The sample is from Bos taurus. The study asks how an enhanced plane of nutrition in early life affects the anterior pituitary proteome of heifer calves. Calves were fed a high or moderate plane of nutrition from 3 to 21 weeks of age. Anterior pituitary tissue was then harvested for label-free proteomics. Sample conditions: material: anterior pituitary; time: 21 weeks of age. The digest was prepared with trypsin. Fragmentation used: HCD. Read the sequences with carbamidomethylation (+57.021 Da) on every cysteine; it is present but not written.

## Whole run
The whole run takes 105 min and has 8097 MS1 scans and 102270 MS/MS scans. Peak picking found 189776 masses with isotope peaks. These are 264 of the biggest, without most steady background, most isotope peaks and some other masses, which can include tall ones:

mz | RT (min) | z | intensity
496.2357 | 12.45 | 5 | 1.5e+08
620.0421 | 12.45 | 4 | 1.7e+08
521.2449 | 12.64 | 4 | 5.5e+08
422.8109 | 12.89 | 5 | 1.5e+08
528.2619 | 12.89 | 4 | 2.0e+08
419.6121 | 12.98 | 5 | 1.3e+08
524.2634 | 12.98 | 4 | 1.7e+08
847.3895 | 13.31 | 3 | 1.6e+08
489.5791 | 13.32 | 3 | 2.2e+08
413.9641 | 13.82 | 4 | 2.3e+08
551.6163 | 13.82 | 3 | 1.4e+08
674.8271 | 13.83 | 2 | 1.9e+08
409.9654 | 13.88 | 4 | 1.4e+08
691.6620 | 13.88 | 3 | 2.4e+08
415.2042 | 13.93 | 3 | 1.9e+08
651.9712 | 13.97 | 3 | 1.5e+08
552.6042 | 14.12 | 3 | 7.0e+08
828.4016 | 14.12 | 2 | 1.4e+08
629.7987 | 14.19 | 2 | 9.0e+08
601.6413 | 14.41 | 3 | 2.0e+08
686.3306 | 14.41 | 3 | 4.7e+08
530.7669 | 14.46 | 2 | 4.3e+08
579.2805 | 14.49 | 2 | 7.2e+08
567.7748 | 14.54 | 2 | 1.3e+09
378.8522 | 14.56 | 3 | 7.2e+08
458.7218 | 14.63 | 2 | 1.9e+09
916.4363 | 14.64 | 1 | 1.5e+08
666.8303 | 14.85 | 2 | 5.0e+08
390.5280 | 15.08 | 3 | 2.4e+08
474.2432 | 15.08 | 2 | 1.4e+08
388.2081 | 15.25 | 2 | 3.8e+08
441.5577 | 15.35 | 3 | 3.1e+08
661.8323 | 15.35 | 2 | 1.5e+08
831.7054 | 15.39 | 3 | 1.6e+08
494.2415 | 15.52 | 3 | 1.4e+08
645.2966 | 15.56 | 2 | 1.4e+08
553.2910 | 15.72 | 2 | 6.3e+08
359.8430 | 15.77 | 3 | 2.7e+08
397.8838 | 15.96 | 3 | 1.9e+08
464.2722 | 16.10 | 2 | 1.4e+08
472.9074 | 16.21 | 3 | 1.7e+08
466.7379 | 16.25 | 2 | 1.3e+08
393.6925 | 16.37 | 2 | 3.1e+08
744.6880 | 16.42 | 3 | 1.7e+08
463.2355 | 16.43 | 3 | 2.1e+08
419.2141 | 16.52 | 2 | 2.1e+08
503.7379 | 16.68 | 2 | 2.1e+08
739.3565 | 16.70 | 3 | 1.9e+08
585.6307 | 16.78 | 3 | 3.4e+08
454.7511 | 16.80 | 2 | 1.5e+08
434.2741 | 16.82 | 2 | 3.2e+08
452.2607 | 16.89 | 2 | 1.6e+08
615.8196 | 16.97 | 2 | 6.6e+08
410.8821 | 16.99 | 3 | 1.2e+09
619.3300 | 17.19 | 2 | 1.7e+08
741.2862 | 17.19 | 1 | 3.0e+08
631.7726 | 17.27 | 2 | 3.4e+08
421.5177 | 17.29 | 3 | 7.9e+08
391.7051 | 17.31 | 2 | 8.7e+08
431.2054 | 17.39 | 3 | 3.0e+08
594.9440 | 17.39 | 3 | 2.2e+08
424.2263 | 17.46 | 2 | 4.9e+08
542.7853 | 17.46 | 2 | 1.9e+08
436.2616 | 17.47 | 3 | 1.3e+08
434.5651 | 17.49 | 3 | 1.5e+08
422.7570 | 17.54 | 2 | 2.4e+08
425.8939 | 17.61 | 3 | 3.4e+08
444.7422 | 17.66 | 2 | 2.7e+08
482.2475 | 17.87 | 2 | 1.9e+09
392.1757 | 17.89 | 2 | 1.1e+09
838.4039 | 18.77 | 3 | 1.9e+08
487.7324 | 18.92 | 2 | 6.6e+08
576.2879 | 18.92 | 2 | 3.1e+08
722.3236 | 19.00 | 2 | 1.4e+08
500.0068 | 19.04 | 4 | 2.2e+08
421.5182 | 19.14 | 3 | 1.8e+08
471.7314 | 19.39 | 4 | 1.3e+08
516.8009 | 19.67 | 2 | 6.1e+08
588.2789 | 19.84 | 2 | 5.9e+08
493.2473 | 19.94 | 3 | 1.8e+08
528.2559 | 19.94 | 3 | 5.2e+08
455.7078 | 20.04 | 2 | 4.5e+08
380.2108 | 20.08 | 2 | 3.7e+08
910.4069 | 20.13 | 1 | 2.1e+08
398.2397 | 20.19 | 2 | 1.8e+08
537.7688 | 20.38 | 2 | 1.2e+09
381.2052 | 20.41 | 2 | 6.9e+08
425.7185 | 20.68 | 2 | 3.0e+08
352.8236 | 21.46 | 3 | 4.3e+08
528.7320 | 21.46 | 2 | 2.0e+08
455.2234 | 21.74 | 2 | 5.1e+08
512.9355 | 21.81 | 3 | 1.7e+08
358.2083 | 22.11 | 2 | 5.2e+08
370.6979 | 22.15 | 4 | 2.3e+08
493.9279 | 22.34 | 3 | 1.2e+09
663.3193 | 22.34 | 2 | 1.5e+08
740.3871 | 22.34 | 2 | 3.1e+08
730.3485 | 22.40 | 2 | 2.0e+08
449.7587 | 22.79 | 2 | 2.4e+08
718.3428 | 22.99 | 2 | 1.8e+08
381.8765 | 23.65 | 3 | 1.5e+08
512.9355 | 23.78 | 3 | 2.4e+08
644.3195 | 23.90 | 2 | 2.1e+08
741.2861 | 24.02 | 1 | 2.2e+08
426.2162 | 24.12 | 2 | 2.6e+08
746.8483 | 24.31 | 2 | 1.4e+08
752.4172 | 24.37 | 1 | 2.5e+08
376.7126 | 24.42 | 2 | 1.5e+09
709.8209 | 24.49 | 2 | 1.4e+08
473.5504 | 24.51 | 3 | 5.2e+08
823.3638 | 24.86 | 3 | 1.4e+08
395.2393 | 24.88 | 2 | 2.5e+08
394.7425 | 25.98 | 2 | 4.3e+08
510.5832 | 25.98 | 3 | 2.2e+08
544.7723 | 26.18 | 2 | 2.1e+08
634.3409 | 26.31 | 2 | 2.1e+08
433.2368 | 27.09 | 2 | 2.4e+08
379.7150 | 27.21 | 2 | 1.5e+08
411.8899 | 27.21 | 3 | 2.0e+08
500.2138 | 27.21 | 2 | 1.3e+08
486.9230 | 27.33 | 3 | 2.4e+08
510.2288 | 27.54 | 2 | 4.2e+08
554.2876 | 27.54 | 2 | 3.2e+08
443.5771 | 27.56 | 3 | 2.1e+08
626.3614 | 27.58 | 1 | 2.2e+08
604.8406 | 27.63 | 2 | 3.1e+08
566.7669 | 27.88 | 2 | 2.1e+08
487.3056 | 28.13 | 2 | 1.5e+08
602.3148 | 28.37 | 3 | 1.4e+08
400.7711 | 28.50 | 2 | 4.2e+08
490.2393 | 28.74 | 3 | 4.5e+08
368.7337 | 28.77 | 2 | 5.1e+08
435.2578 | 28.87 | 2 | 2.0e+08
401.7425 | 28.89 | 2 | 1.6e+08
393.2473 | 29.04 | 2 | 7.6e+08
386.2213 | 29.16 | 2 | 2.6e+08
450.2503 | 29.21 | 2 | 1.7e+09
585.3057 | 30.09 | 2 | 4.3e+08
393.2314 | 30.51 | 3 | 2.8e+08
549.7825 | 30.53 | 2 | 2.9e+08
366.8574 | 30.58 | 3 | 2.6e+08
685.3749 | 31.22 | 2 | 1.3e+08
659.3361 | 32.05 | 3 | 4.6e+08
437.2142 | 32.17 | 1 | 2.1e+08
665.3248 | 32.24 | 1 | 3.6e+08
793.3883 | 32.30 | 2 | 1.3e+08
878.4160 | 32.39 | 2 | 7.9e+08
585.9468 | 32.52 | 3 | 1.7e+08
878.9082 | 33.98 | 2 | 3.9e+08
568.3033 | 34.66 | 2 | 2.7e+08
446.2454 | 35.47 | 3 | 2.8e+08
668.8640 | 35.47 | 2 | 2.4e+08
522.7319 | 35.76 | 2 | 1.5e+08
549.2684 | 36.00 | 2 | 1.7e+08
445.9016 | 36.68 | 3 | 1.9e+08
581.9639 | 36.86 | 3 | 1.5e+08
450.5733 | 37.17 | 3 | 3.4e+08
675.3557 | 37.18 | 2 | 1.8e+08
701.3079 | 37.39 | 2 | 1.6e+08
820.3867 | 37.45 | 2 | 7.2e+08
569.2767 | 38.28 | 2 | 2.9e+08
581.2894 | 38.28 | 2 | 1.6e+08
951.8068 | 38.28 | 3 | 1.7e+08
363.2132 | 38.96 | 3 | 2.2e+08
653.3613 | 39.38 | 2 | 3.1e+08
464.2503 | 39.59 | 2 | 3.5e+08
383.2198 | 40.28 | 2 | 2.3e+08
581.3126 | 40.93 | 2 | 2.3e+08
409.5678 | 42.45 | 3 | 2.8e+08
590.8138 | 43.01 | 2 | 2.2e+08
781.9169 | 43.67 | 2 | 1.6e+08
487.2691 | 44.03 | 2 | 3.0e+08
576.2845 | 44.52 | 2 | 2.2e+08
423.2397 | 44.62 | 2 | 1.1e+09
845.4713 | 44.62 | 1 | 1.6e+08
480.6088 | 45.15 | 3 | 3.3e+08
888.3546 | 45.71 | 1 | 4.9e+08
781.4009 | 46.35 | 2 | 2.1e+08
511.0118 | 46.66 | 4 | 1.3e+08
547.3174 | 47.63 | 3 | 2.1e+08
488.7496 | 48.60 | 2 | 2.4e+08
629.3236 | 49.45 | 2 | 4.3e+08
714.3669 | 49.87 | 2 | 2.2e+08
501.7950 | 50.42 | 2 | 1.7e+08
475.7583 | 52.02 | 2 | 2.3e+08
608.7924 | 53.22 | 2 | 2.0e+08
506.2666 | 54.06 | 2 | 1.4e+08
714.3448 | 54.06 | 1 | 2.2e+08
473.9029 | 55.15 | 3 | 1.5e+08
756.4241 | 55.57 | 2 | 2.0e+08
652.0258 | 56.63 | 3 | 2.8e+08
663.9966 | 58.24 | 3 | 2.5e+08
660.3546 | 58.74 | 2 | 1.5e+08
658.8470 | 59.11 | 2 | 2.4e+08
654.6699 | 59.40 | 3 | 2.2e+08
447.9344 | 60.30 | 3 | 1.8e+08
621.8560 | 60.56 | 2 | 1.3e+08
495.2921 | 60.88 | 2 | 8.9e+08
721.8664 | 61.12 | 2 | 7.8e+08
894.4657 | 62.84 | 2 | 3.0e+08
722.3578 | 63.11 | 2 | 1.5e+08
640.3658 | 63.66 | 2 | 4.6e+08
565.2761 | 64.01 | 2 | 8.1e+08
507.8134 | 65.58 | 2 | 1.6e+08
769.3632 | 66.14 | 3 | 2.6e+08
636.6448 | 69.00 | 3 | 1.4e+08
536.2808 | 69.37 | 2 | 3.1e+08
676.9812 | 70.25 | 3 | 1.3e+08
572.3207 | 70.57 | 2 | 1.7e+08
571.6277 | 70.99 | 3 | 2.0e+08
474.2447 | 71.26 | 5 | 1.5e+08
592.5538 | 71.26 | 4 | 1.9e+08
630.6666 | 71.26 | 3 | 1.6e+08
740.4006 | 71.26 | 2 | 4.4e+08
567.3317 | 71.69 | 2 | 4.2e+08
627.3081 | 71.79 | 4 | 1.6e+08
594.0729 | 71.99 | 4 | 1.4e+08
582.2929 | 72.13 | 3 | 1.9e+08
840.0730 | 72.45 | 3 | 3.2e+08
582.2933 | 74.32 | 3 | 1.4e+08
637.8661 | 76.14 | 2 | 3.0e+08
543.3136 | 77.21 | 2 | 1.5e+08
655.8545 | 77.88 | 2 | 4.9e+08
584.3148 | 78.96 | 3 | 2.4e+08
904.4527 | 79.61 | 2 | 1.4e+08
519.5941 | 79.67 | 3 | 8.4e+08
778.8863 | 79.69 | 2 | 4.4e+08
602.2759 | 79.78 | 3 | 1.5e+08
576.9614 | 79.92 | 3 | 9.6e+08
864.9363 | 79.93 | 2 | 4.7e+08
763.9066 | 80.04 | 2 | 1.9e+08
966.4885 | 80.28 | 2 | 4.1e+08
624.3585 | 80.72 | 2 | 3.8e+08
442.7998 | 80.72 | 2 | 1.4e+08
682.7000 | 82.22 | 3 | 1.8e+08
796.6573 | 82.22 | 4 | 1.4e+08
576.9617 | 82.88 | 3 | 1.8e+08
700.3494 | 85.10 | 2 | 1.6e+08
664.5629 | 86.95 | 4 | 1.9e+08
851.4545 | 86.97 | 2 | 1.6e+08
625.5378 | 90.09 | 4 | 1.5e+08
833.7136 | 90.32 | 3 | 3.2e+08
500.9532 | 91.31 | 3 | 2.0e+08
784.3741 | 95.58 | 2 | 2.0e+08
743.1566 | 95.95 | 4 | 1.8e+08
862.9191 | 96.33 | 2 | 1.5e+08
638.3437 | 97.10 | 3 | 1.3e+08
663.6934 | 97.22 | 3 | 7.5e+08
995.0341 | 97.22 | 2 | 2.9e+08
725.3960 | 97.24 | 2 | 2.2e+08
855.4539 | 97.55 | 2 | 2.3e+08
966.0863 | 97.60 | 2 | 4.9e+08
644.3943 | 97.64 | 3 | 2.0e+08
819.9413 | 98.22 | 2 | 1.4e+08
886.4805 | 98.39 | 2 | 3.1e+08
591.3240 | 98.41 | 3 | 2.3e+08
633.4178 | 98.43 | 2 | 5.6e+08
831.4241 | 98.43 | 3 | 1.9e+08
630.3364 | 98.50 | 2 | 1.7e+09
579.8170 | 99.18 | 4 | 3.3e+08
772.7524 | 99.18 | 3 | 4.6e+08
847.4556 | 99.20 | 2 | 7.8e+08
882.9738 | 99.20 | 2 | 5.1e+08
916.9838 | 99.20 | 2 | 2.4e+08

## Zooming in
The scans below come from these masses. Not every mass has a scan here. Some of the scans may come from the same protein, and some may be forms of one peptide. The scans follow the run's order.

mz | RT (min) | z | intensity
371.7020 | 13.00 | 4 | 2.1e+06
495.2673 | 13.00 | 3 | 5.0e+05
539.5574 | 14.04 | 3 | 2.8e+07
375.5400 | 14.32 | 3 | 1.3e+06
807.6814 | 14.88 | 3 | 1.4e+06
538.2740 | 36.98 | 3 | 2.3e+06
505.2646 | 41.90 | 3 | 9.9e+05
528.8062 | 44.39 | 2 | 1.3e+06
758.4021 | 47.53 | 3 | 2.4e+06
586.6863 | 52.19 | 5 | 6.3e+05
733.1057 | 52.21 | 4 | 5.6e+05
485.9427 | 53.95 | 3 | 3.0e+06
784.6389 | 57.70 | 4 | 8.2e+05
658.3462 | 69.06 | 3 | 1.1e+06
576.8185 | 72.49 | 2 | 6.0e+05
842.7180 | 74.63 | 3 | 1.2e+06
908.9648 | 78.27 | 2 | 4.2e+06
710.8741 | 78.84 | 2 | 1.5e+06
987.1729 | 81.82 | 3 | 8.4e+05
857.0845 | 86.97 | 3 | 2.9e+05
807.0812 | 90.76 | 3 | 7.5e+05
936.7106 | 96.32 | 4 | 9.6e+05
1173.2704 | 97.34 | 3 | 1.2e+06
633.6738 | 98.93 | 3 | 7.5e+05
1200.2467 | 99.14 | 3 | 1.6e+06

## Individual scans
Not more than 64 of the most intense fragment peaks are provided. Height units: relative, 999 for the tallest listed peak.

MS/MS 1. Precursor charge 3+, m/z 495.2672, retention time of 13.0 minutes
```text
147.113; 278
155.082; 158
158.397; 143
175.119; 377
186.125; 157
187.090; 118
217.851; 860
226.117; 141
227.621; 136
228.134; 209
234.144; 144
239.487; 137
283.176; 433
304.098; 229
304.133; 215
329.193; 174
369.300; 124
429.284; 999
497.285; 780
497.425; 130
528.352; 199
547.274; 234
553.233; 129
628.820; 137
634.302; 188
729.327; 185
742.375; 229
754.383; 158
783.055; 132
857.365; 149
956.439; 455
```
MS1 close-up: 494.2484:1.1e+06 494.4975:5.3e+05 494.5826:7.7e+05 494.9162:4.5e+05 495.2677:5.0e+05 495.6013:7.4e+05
Plausible peptides:
1. VQRPSEGSDVPGKK: 0.90
From: Transport and Golgi organization protein 1 homolog (MIA3, Q0VC16)
Peak identities: y4 (429.284) | b9 (956.439) | int(PGK) (283.176) | y1 (147.113) | b2 (228.134) | y5 (528.352) | b7 (754.383)

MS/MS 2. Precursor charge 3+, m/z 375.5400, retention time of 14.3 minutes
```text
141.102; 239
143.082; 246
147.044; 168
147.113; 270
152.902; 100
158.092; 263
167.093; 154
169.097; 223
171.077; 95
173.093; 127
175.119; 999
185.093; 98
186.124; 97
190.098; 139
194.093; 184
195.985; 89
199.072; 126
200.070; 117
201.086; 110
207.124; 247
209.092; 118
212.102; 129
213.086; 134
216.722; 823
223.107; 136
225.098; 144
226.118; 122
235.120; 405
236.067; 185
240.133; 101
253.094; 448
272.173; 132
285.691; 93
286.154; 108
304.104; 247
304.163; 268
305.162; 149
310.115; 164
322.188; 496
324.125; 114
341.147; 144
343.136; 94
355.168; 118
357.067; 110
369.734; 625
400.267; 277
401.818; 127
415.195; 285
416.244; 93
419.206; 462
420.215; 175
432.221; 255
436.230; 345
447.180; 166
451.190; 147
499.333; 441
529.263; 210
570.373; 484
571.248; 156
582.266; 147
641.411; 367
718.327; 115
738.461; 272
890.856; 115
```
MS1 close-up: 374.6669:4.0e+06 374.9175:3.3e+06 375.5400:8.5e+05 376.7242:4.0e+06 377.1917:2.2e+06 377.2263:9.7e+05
Plausible peptides:
1. AAEDPAAVKPR: 0.99
From: Alpha-L-iduronidase (IDUA, E1BDR2)
Peak identities: y1 (175.119) | y7 2+ (369.734) | y5 (570.373) | y4 (499.333) | y6 (641.411) | y3 (400.267) | y7 (738.461) | y1-NH3 (158.092) | b2 (143.082) | y2 (272.173) | int(PAA) (240.133) | y5 2+ (285.691)

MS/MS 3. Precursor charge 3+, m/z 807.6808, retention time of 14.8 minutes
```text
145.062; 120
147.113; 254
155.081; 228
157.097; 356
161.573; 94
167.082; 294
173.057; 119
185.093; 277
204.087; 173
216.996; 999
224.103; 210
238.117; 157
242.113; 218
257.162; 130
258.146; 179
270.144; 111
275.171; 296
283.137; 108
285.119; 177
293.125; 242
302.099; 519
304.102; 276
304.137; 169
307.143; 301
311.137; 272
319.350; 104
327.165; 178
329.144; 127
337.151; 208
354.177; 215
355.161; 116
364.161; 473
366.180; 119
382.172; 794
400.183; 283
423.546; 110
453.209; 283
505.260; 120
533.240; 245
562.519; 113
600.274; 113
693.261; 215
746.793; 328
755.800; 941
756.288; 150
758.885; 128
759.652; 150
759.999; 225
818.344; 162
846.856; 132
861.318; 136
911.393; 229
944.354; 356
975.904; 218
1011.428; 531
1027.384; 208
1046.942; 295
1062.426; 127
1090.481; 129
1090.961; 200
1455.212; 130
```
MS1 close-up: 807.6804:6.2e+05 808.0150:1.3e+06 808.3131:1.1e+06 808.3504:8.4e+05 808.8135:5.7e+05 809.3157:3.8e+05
Plausible peptides:
1. SGPSAAEEEEEEERQSGNTEQK: 0.90
From: PDS5 cohesin associated factor B (PDS5B, F1N7G8)
Peak identities: b5-H2O (382.172) | y17 2+ (1011.428) | y2 (275.171) | y18 2+ (1046.942) | b5 (400.183) | b6-H2O (453.209) | b4-H2O (311.137) | y1 (147.113) | y15 2+ (911.393) | y16 2+ (975.904) | b3 (242.113) | b3-H2O (224.103) | y2-NH3 (258.146) | int(PSAA) (327.165) | y14 2+ (846.856) | y2-H2O (257.162) | y19 2+ (1090.481) | b4 (329.144) | b2 (145.062) | y4 (505.260) | b7 (600.274)

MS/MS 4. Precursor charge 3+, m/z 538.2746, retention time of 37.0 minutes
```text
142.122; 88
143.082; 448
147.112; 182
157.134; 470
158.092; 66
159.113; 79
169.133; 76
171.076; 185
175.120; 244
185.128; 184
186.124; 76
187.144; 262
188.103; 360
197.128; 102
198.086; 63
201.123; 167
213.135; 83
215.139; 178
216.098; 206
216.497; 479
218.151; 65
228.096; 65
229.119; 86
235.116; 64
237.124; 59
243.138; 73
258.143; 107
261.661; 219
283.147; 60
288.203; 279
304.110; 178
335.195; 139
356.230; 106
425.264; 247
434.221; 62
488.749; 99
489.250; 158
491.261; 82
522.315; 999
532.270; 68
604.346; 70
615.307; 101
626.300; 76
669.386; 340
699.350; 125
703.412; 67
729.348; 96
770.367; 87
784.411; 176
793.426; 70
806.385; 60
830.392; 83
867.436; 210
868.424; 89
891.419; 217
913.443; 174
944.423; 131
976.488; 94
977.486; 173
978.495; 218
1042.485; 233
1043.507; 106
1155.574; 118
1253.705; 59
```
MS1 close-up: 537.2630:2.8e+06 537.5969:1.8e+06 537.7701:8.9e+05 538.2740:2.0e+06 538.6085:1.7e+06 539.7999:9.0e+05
Plausible peptides:
1. NTGGKIEEDFPHIR: 0.99
From: PDS5 cohesin associated factor B (PDS5B, F1N7G8)
Peak identities: y4 (522.315) | a2 (188.103) | y5 (669.386) | y2 (288.203) | y3 (425.264) | y1 (175.120) | y8 (1042.485) | y4 2+ (261.661) | b2 (216.098) | y6 (784.411) | y7 (913.443) | y5 2+ (335.195) | b9 (944.423) | y12 2+ (699.350) | y9 (1155.574) | int(GGKI) (356.230) | y3 2+ (213.135) | int(GK) (186.124) | parent-H2O 3+ (532.270) | y1-NH3 (158.092) | b2-H2O (198.086)

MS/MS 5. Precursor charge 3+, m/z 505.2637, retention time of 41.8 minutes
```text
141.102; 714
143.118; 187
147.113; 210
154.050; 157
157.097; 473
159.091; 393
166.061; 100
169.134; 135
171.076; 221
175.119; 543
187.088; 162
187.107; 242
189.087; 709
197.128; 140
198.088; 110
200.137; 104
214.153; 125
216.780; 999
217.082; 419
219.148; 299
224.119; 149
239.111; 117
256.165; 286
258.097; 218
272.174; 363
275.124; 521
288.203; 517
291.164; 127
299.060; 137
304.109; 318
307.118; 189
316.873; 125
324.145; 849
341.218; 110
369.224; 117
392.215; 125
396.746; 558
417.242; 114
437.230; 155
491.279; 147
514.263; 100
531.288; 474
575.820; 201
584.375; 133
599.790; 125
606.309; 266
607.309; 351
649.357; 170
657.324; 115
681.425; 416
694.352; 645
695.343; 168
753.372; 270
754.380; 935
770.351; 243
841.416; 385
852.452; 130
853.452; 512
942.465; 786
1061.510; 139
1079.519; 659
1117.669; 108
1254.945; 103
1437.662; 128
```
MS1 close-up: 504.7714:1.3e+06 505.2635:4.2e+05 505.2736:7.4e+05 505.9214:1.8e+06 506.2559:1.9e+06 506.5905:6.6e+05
Plausible peptides:
1. SEFGSVDGPLPRPR: 0.90
From: Transport and Golgi organization protein 1 homolog (MIA3, Q0VC16)
Peak identities: a2 (189.087) | y7 2+ (396.746) | y1 (175.119) | b2 (217.082) | y2 (272.174) | y11 2+ (575.820) | y12 2+ (649.357)
Apparently also in the isolation window: GVVFDVTSGK (2+, m/z 504.77): y1 (147.113) | b2 (157.097) | b3 (256.165) | y3 (291.164) | y4 (392.215) | y5 (491.279) | y6 (606.309) | y8 (852.452)

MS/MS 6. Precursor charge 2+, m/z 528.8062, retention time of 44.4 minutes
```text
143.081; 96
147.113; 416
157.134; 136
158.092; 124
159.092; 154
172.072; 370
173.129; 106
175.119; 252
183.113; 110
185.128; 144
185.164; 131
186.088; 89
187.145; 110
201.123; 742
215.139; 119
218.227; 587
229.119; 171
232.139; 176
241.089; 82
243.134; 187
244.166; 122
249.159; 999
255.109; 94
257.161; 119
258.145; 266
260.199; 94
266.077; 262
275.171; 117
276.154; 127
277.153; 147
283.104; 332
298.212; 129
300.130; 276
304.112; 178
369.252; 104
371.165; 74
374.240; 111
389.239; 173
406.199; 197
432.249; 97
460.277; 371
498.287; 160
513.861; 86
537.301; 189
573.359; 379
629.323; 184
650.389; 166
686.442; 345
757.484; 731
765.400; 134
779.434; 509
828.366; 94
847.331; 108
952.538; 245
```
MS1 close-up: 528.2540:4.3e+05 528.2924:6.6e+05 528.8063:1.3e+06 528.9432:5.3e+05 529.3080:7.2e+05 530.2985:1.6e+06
Plausible peptides:
1. NGQALLALEK: 0.99
From: Actin binding LIM protein 1 (ABLIM1, A0A3Q1MQ81)
Peak identities: y7 (757.484) | y1 (147.113) | y5 (573.359) | y4 (460.277) | b2 (172.072) | y6 (686.442) | b3-NH3 (283.104) | b3 (300.130) | y2-H2O (258.145) | y3 (389.239) | int(ALL) (298.212) | y2 (276.154) | int(ALLA) (369.252) | b4 (371.165)
Apparently also in the isolation window: YIEIYVQK (2+, m/z 528.29): y2 (275.171) | b2 (277.153) | y3 (374.240) | b3 (406.199) | y4 (537.301) | y5 (650.389) | y6 (779.434)

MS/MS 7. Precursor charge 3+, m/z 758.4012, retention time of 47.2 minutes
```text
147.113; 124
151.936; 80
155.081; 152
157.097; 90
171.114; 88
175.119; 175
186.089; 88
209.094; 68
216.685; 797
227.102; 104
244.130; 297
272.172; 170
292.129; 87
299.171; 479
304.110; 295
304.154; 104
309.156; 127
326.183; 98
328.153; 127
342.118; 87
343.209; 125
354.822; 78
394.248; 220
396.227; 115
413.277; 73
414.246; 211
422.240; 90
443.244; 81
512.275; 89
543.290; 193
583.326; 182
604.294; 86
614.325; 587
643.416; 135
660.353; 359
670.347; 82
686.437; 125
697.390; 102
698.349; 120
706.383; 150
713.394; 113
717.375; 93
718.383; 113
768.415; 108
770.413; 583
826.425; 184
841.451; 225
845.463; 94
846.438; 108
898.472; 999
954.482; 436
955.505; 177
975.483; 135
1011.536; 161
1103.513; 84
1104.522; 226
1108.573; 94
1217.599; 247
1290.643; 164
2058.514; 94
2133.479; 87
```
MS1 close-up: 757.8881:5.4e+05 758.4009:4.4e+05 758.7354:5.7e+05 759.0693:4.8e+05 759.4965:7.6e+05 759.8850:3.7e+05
Plausible peptides:
1. GAKPETLAGEPGPGLGAGVAEAAPR: 0.99
From: Reticulon (RTN1, E1BP30)
Peak identities: y10 (898.472) | y6 (614.325) | y8 (770.413) | int(GLGA) (299.171) | b10 (954.482) | y15 2+ (660.353) | y9 (841.451) | y4 (414.246) | y5 (543.290) | y13 2+ (583.326) | y1 (175.119) | y2 (272.172) | int(PG) (155.081) | int(PET) (328.153) | int(PGPG) (309.156) | y3 (343.209) | int(PGLGA) (396.227) | y7 (713.394) | b8 (768.415) | int(PE) (227.102) | b7 (697.390) | y3-NH3 (326.183) | b12 (1108.573) | int(PGPGL) (422.240) | int(GV) (157.097) | int(GAG) (186.089) | int(GL) (171.114) | int(PE-H2O) (209.094)

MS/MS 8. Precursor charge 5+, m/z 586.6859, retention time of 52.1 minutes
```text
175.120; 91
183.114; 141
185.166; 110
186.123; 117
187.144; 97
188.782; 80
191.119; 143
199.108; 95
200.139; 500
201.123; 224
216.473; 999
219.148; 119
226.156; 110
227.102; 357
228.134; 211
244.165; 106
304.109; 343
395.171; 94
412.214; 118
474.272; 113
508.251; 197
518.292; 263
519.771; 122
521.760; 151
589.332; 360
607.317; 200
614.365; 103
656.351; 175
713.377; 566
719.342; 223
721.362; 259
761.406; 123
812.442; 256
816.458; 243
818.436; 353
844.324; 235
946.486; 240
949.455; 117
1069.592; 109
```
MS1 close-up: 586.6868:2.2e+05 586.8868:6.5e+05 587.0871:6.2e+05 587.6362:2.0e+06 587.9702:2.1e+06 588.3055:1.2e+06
Plausible peptides:
1. AADHLVNVEVPKADSDDDPEVGAGLHMK: 0.90
From: Transport and Golgi organization protein 1 homolog (MIA3, Q0VC16)
Peak identities: y7 (713.377) | b7 (721.362) | y8 (812.442) | int(VGA) (228.134) | b6 (607.317) | b5 (508.251) | y6 (656.351) | y10 2+ (519.771) | b4 (395.171)

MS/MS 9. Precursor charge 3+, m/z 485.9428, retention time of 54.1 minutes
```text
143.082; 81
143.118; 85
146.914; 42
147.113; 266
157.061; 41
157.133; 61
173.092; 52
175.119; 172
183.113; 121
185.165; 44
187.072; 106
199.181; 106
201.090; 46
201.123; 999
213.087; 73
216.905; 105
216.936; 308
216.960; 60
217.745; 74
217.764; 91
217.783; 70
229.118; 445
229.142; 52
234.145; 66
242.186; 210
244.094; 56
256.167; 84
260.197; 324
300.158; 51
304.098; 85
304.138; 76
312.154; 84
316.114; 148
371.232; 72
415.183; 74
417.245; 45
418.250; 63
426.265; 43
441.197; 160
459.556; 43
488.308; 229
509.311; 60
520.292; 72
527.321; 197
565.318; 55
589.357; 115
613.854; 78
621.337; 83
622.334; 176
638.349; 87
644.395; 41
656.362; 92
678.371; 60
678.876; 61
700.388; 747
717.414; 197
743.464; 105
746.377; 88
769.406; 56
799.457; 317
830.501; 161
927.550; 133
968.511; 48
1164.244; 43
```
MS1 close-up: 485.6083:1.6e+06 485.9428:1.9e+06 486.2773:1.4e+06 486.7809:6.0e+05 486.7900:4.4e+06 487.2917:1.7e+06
Plausible peptides:
1. VEGEIKVPDVELK selected as M+1: 0.90
From: AHNAK nucleoprotein (AHNAK, A0A3Q1NE82)
Peak identities: a2 (201.123) | y6 (700.388) | b2 (229.118) | y2 (260.197) | y7 (799.457) | y1 (147.113) | y4 (488.308) | y2-H2O (242.186) | int(PDVE) (441.197) | int(EGE) (316.114) | y8 (927.550) | int(EG) (187.072) | b6 (656.362) | b6-H2O (638.349) | int(VPD) (312.154) | y11 2+ (613.854) | b4 (415.183) | int(PD) (213.087) | y3-H2O (371.232) | y12 2+ isotope (678.876) | y12 2+ (678.371) | int(GEI) (300.158)
Apparently also in the isolation window: AALQELLSK (2+, m/z 486.79): b2 (143.082) | y2 (234.145) | b3 (256.167) | y5 (589.357) | y6 (717.414) | y7 (830.501)

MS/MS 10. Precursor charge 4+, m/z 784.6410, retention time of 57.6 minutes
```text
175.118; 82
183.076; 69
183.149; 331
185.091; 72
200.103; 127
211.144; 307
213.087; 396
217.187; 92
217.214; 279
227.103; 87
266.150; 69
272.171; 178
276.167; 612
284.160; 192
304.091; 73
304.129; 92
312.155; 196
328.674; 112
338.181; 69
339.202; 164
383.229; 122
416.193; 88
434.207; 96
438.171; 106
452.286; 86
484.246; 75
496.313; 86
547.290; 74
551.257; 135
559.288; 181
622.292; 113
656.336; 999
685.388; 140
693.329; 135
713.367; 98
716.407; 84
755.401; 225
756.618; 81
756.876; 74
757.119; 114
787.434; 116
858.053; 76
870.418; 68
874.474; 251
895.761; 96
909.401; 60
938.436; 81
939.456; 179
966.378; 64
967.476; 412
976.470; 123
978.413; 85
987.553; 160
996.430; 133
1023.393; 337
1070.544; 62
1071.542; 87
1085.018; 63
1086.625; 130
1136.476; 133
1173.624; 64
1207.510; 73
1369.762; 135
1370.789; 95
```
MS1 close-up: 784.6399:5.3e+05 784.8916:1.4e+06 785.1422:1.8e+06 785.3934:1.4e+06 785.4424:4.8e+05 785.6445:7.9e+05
Plausible peptides:
1. ENGHIAASESPEELRPPGPSLPDVPGTEPR: 0.90
From: Reticulon (RTN1, E1BP30)
Peak identities: y6 (656.336) | y9 (967.476) | y7 (755.401) | int(PDV) (312.155) | y5 (559.288) | y2 (272.171) | b7 (693.329) | b5 (551.257) | b10 (996.430) | b19-NH3 2+ (976.470) | b6 (622.292) | y6 2+ (328.674) | b4 (438.171) | b10-H2O (978.413) | y1 (175.118) | y9 2+ (484.246) | y8 (870.418) | b21 2+ (1085.018) | y20 2+ (1070.544) | b9 (909.401)

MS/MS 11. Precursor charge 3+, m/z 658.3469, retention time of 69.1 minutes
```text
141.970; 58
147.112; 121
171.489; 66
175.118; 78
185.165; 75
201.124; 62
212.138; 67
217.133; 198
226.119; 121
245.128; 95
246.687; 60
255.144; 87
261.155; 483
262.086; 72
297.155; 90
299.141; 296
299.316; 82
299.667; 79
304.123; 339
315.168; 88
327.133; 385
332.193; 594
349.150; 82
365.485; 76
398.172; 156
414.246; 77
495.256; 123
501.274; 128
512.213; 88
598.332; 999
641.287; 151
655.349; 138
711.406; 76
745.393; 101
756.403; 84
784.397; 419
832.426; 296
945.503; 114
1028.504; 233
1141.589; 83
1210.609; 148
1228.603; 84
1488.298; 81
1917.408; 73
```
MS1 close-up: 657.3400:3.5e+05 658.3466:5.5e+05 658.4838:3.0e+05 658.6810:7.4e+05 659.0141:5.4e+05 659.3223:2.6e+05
Plausible peptides:
1. RGLAEQEPFLSFPSAAPR: 0.99
From: Reticulon (RTN1, E1BP30)
Peak identities: y6 (598.332) | b7 (784.397) | y8 (832.426) | b9 (1028.504) | int(PF-CO) (217.133) | b11-H2O (1210.609) | b6 (655.349) | y5 (501.274) | int(FLSF) (495.256) | y9 (945.503) | y7 (745.393) | int(PF) (245.128) | y2-NH3 (255.144) | b10 (1141.589) | y6 2+ (299.667) | y1 (175.118) | y4 (414.246) | int(LS) (201.124)

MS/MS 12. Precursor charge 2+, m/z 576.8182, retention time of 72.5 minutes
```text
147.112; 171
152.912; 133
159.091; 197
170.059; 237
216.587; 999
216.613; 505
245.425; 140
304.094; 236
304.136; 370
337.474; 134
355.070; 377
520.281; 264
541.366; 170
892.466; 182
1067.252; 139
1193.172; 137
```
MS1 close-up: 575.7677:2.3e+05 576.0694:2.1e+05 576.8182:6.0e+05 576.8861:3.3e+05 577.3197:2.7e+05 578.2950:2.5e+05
Plausible peptides:
1. LFTASLPFEK: 0.90
From: Integrin subunit alpha M (ITGAM, A0AAA9TSI5)
Peak identities: b5 (520.281) | y8 (892.466) | y1 (147.112)

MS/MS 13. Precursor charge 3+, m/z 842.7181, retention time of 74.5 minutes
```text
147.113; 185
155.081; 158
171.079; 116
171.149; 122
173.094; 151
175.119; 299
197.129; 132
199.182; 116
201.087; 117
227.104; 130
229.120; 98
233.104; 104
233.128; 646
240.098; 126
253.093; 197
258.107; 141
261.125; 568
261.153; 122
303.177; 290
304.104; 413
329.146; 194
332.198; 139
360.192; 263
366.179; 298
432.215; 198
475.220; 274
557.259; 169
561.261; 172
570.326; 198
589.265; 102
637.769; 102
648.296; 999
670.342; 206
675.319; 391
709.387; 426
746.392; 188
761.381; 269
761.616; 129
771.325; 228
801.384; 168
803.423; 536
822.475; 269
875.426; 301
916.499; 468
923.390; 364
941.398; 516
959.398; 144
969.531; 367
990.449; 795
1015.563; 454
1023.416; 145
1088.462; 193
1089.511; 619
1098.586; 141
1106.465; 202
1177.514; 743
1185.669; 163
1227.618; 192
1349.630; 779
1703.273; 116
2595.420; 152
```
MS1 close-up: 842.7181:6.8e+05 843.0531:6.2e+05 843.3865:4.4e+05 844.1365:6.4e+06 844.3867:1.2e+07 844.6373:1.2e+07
Plausible peptides:
1. DHLFEESTFAPYVDNISEEQR: 0.99
From: Reticulon (RTN1, E1BP30)
Peak identities: y5 (648.296) | y8 (990.449) | y11 (1349.630) | b10 (1177.514) | int(PY-CO) (233.128) | y9 (1089.511) | int(PY) (261.125) | b8-H2O (941.398) | y11 2+ (675.319) | y7 (875.426) | y1 (175.119) | b3 (366.179) | y2 (303.177) | int(PYVD) (475.220) | y6 (761.381) | int(PYV) (360.192) | b6 (771.325) | b9 (1106.465) | y3 (432.215) | b2 (253.093) | int(VDN) (329.146) | b9-H2O (1088.462) | y4 (561.261) | b8 (959.398) | int(EQ) (258.107) | int(EQ-H2O) (240.098) | b10 2+ (589.265)

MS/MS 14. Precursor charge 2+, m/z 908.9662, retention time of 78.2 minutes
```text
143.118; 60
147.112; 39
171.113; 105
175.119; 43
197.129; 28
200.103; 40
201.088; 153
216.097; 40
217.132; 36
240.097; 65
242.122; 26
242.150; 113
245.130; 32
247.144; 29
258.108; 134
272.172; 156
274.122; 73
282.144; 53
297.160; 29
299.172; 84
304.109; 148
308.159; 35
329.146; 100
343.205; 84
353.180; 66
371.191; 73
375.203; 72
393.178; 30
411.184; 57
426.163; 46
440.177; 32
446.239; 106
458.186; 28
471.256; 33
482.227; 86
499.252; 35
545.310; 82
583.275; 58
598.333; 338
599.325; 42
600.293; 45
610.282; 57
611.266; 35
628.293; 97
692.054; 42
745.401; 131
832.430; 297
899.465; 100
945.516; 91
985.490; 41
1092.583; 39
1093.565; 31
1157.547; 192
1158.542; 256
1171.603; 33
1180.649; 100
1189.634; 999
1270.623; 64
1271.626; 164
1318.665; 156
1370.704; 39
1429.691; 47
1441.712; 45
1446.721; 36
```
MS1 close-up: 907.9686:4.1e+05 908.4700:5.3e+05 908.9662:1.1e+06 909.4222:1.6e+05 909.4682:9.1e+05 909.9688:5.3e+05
Against scan 11, the neutral mass is about 156.10 Da lighter. Recurring here: scan 11's y1, y6, y7, y8 and y9. Shifted by that mass: scan 11's b6 to 499.252 (b5 here), b7 to 628.293 (b6 here), b10 to 985.490 (b9 here).
Plausible peptides:
1. GLAEQEPFLSFPSAAPR: 0.99
From: Reticulon (RTN1, E1BP30)
Peak identities: y11 (1189.634) | y6 (598.333) | y8 (832.430) | y12 (1318.665) | y2 (272.172) | int(AE) (201.088) | int(EQ) (258.108) | y7 (745.401) | b3 (242.150) | b2 (171.113) | int(AEQ) (329.146) | b6 (628.293) | y9 (945.516) | b5-NH3 (482.227) | y3 (343.205) | b4 (371.191) | b4-H2O (353.180) | int(EQ-H2O) (240.097) | a2 (143.118) | b6-H2O (610.282) | y13-NH3 (1429.691) | y1 (175.119) | b9 (985.490) | y10 (1092.583) | y13 (1446.721) | int(PF-CO) (217.132) | b6-NH3 (611.266) | b5 (499.252) | a5 (471.256) | y11-H2O (1171.603) | int(PF) (245.130) | int(AEQE) (458.186)

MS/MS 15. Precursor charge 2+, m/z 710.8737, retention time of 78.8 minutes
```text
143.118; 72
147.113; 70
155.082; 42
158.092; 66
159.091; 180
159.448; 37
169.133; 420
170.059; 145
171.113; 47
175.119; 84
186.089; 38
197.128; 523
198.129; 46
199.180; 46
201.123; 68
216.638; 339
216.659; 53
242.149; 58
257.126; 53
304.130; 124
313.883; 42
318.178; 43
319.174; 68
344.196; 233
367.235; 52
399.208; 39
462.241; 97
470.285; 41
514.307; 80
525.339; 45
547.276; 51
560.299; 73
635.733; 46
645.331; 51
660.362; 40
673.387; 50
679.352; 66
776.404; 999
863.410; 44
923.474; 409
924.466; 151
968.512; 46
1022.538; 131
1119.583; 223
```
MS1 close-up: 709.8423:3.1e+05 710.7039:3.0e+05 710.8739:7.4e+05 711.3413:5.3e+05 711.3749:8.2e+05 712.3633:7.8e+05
Plausible peptides:
1. LGMPVFPSAAQFR: 0.99
From: Alpha-L-iduronidase (IDUA, E1BDR2)
Peak identities: y7 (776.404) | int(PV) (197.128) | int(PV-CO) (169.133) | y8 (923.474) | int(PVF) (344.196) | y10 (1119.583) | y9 (1022.538) | y8 2+ (462.241) | y1 (175.119) | y10 2+ (560.299) | a2 (143.118) | y6 (679.352) | y1-NH3 (158.092) | b2 (171.113) | int(PV) isotope (198.129) | b4 (399.208)

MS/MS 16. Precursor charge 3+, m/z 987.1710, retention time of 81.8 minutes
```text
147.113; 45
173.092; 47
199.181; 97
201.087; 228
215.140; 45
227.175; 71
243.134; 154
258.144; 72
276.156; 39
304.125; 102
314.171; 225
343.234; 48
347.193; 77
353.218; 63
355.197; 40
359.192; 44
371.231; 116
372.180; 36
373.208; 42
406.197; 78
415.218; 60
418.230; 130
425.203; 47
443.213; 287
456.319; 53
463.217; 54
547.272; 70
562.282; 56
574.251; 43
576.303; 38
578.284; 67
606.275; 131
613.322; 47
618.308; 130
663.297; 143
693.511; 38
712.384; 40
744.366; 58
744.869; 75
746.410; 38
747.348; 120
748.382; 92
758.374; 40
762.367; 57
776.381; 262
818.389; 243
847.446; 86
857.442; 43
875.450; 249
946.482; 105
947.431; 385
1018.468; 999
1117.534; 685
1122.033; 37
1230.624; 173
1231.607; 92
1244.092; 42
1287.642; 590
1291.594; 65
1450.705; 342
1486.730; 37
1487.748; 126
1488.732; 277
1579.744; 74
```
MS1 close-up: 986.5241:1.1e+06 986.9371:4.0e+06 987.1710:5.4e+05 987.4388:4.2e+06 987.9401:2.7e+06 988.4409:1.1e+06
Plausible peptides: unidentified

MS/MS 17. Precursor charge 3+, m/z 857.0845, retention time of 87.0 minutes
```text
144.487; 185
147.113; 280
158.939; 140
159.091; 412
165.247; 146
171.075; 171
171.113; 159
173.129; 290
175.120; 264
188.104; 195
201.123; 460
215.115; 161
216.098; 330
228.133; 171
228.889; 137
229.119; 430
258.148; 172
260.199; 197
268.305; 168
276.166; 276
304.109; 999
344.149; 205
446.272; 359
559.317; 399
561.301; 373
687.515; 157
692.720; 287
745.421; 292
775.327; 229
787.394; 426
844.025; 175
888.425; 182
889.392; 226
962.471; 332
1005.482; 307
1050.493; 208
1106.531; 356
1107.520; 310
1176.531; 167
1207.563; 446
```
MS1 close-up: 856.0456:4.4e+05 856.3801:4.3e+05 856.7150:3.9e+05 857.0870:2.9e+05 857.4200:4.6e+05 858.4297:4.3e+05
Plausible peptides:
1. NTSEFDVLVIGGGATGSGCALDAVTR selected as M+2: 0.90
From: Glycerol-3-phosphate dehydrogenase, mitochondrial (GPD2, A6QLU1)
Peak identities: y12 (1207.563) | y5 (561.301) | y4 (446.272) | y11 (1106.531) | y9 (962.471) | b2 (216.098) | b9 (1005.482) | y7 (745.421) | y2 (276.166) | y1 (175.120) | b7-H2O (775.327) | b8-NH3 (889.392) | a2 (188.104) | b8-H2O (888.425) | int(IGG) (228.133)

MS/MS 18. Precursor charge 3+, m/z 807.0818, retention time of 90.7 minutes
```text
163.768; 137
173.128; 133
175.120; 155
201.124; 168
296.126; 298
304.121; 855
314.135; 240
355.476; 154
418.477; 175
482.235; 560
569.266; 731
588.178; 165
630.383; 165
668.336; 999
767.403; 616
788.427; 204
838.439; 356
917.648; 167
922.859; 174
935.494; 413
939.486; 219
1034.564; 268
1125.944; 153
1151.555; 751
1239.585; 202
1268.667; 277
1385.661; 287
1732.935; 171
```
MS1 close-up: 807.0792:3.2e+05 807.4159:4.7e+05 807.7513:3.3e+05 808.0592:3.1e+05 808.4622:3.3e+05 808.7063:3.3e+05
Plausible peptides:
1. KPSTFNLFVFSPDTAVVSGSYR: 0.99
From: Alpha-L-iduronidase (IDUA, E1BDR2)
Peak identities: y6 (668.336) | y11 (1151.555) | y5 (569.266) | y7 (767.403) | y4 (482.235) | b8 (935.494) | y8 (838.439) | int(PDT-H2O) (296.126) | y13 (1385.661) | b11 (1268.667) | b9 (1034.564) | int(PDT) (314.135) | y9 (939.486) | b7 (788.427) | y1 (175.120)

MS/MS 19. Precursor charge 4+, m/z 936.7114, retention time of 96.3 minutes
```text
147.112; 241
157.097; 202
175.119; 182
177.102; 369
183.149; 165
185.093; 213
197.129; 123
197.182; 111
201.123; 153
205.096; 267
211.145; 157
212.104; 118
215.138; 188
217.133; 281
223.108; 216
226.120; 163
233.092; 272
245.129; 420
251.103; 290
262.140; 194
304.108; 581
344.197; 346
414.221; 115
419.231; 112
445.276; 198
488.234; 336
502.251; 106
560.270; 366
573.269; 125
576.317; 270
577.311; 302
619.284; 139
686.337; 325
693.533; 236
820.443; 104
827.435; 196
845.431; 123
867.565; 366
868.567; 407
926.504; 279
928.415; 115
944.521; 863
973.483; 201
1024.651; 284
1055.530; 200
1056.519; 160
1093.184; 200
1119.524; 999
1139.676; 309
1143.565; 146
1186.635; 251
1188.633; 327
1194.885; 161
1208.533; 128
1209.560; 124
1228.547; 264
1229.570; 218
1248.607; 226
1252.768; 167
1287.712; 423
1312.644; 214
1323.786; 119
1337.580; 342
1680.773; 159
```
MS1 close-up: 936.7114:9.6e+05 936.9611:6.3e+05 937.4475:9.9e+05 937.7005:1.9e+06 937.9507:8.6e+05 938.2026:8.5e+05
Plausible peptides:
1. KIGYNPATVPFVPISGWHGDNMLEPSPNM(ox)PWFK selected as M+1: 0.25
2. KIGYNPATVPFVPISGWHGDNMLEP(ox)SPNMPWFK selected as M+1: 0.15
3. KIGYNPATVPFVPISGWHGDNMLEPSP(ox)NMPWFK selected as M+1: 0.15
4. something else: 0.45
From: Elongation factor 1-alpha 2 (EEF1A2, Q32PH8), if the peptide is right
Peak identities, taking the likeliest candidate: y9 (1119.524) | b9 (944.521) | b12 (1287.712) | y9 2+ (560.270) | int(VPF) (344.197) | b11 (1188.633) | y4 (577.311) | b9-H2O (926.504) | b5 (576.317) | y21 2+ (1228.547) | y1 (147.112) | b24 2+ (1312.644) | y9-CH4SO (1055.530) | b8-H2O (827.435) | y28 3+ (1056.519) | b8-H2O 2+ (414.221)

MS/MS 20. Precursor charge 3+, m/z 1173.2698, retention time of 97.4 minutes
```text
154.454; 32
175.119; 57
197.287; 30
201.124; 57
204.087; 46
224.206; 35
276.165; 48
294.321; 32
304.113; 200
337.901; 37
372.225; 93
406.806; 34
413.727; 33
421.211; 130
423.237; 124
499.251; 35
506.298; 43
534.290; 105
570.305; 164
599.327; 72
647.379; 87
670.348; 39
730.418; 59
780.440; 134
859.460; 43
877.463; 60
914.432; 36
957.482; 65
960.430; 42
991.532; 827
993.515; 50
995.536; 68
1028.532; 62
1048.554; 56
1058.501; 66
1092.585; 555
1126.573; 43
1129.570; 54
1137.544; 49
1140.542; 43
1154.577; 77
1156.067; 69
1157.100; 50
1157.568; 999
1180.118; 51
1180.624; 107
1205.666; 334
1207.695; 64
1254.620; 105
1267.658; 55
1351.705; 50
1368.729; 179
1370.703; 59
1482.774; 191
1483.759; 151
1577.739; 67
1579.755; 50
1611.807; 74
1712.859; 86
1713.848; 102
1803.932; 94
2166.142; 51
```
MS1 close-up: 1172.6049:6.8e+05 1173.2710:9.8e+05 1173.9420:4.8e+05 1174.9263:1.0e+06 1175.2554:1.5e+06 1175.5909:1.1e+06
Plausible peptides:
1. VNTQRPFNAEPPPELLTENYITPNPIFFTR selected as M+2: 0.99
From: Sulfite oxidase, mitochondrial (SUOX, Q3MHX0)
Peak identities: b10 (1157.568) | y8 (991.532) | y9 (1092.585) | y10 (1205.666) | y12 (1482.774) | y11 (1368.729) | y4 (570.305) | y6 (780.440) | y3 (423.237) | y20 2+ isotope (1180.624) | int(PPPEL) (534.290) | b11 (1254.620) | b16 (1803.932) | int(PPPELL) (647.379) | y14 (1712.859) | y13 (1611.807) | b5 (599.327) | b20 2+ (1156.067) | b8 (957.482) | b9 (1028.532) | y7-NH3 (877.463) | y1 (175.119) | a10 (1129.570) | y20 2+ (1180.118) | y11-NH3 (1351.705) | y2 (276.165) | b10-NH3 (1140.542)

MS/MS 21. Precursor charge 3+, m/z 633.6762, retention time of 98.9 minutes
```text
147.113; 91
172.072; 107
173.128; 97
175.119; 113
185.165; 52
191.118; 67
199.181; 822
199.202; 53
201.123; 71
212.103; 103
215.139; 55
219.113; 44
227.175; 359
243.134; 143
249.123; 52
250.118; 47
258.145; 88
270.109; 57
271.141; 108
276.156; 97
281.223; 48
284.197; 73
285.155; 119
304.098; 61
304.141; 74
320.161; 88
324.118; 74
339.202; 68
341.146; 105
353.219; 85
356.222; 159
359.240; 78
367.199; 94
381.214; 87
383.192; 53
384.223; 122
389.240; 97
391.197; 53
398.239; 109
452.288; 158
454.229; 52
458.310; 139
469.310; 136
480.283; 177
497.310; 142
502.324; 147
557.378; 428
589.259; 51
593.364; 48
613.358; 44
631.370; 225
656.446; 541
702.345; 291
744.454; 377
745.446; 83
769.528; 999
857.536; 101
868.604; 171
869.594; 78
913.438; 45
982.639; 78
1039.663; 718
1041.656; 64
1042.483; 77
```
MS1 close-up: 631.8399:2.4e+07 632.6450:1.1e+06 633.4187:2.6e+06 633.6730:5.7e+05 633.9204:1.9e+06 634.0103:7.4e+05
Plausible peptides: no confident match
Seems to contain ions of: LLGNVLVVVLAR (2+, m/z 633.42): y1 (175.119) | b2 (227.175) | b3 (284.197) | y3 (359.240) | b4 (398.239) | y4 (458.310) | b5 (497.310) | y5 (557.378) | y6 (656.446) | y7 (769.528) | y9 (982.639) | y10 (1039.663)

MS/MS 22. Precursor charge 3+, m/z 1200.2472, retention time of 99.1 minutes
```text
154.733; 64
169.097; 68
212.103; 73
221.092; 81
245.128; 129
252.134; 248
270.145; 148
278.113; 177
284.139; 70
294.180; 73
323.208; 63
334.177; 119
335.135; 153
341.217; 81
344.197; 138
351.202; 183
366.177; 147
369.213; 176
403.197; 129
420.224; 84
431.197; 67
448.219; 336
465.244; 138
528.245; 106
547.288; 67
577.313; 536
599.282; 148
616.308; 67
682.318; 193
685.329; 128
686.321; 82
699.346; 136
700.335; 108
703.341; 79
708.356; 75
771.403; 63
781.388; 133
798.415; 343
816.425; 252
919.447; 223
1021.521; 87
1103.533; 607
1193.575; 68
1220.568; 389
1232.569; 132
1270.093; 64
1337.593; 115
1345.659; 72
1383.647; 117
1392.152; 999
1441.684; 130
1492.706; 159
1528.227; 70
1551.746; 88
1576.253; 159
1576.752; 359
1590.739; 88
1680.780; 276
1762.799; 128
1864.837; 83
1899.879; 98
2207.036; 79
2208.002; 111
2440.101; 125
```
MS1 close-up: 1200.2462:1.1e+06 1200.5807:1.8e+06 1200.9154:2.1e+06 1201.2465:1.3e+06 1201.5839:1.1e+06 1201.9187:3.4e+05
Plausible peptides:
1. IGYNPATVPFVPISGWHGDNMLEPSPNMPWFK: 0.99
From: Elongation factor 1-alpha 2 (EEF1A2, Q32PH8)
Peak identities: y24 2+ (1392.152) | y9 (1103.533) | y4 (577.313) | y21 2+ (1220.568) | y28 2+ isotope (1576.752) | b8-H2O (798.415) | b4 (448.219) | b8 (816.425) | int(PAT-H2O) (252.134) | y7 (919.447) | int(YN) (278.113) | int(PATV) (369.213) | y28 2+ (1576.253) | int(GYN) (335.135) | int(PAT) (270.145) | b6-NH3 (599.282) | int(VPF) (344.197) | b7-H2O (699.346) | y10 (1232.569) | y25 2+ (1441.684) | int(PF) (245.128) | y15 (1762.799) | y21 (2440.101) | b3 (334.177) | y24-NH3 2+ (1383.647) | b7-NH3 (700.335) | b5-NH3 (528.245) | y16 (1899.879) | y13 (1590.739) | b29-NH3 2+ (1551.746) | a4 (420.224) | int(GY) (221.092) | y5 (708.356) | int(NP) (212.103) | y2 (294.180) | y11 (1345.659) | int(PW) (284.139) | int(PA) (169.097) | b6 (616.308) | b4-NH3 (431.197) | y22 2+ (1270.093)

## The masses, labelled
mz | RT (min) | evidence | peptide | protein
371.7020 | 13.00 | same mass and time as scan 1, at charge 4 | VQRPSEGSDVPGKK | MIA3
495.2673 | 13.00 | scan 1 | VQRPSEGSDVPGKK | MIA3
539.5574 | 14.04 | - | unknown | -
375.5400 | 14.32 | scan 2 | AAEDPAAVKPR | IDUA
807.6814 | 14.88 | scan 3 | SGPSAAEEEEEEERQSGNTEQK | PDS5B
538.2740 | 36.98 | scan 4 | NTGGKIEEDFPHIR | PDS5B
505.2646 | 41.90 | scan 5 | SEFGSVDGPLPRPR | MIA3
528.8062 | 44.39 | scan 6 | NGQALLALEK | ABLIM1
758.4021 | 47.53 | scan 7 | GAKPETLAGEPGPGLGAGVAEAAPR | RTN1
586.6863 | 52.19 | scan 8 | AADHLVNVEVPKADSDDDPEVGAGLHMK | MIA3
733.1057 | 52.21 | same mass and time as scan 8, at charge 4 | AADHLVNVEVPKADSDDDPEVGAGLHMK | MIA3
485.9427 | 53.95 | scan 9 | VEGEIKVPDVELK selected as M+1 | AHNAK
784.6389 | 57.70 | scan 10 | ENGHIAASESPEELRPPGPSLPDVPGTEPR | RTN1
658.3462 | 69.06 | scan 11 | RGLAEQEPFLSFPSAAPR | RTN1
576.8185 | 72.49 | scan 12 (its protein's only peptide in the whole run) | LFTASLPFEK | ITGAM (rests on one peptide)
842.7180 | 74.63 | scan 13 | DHLFEESTFAPYVDNISEEQR | RTN1
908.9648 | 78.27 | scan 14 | GLAEQEPFLSFPSAAPR | RTN1
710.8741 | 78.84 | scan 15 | LGMPVFPSAAQFR | IDUA
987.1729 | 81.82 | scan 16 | unknown | -
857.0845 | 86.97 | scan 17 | NTSEFDVLVIGGGATGSGCALDAVTR selected as M+2 | GPD2
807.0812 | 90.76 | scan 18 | KPSTFNLFVFSPDTAVVSGSYR | IDUA
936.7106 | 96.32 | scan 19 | KIGYNPATVPFVPISGWHGDNMLEPSPNM(ox)PWFK selected as M+1 (only a guess) | EEF1A2, if the peptide is right
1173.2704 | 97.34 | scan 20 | VNTQRPFNAEPPPELLTENYITPNPIFFTR selected as M+2 | SUOX
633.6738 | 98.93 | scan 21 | unknown | -
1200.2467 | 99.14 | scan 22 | IGYNPATVPFVPISGWHGDNMLEPSPNMPWFK | EEF1A2

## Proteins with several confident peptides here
- Scans 1, 5 and 8: 3 peptides of Transport and Golgi organization protein 1 homolog (MIA3, Q0VC16). These scans cover residues 434-461, 818-831 and 1699-1712 of its 1905 residues.
- Scans 2, 15 and 18: 3 peptides of Alpha-L-iduronidase (IDUA, E1BDR2). These scans cover residues 489-501, 505-515 and 597-618 of its 651 residues.
- Scans 3 and 4: 2 peptides of PDS5 cohesin associated factor B (PDS5B, F1N7G8). These scans cover residues 694-707 and 1319-1340 of its 1449 residues.
- Scans 7, 10, 11, 13 and 14: 5 peptides of Reticulon (RTN1, E1BP30). These scans cover residues 37-61, 130-159, 252-272 and 514-531 of its 776 residues.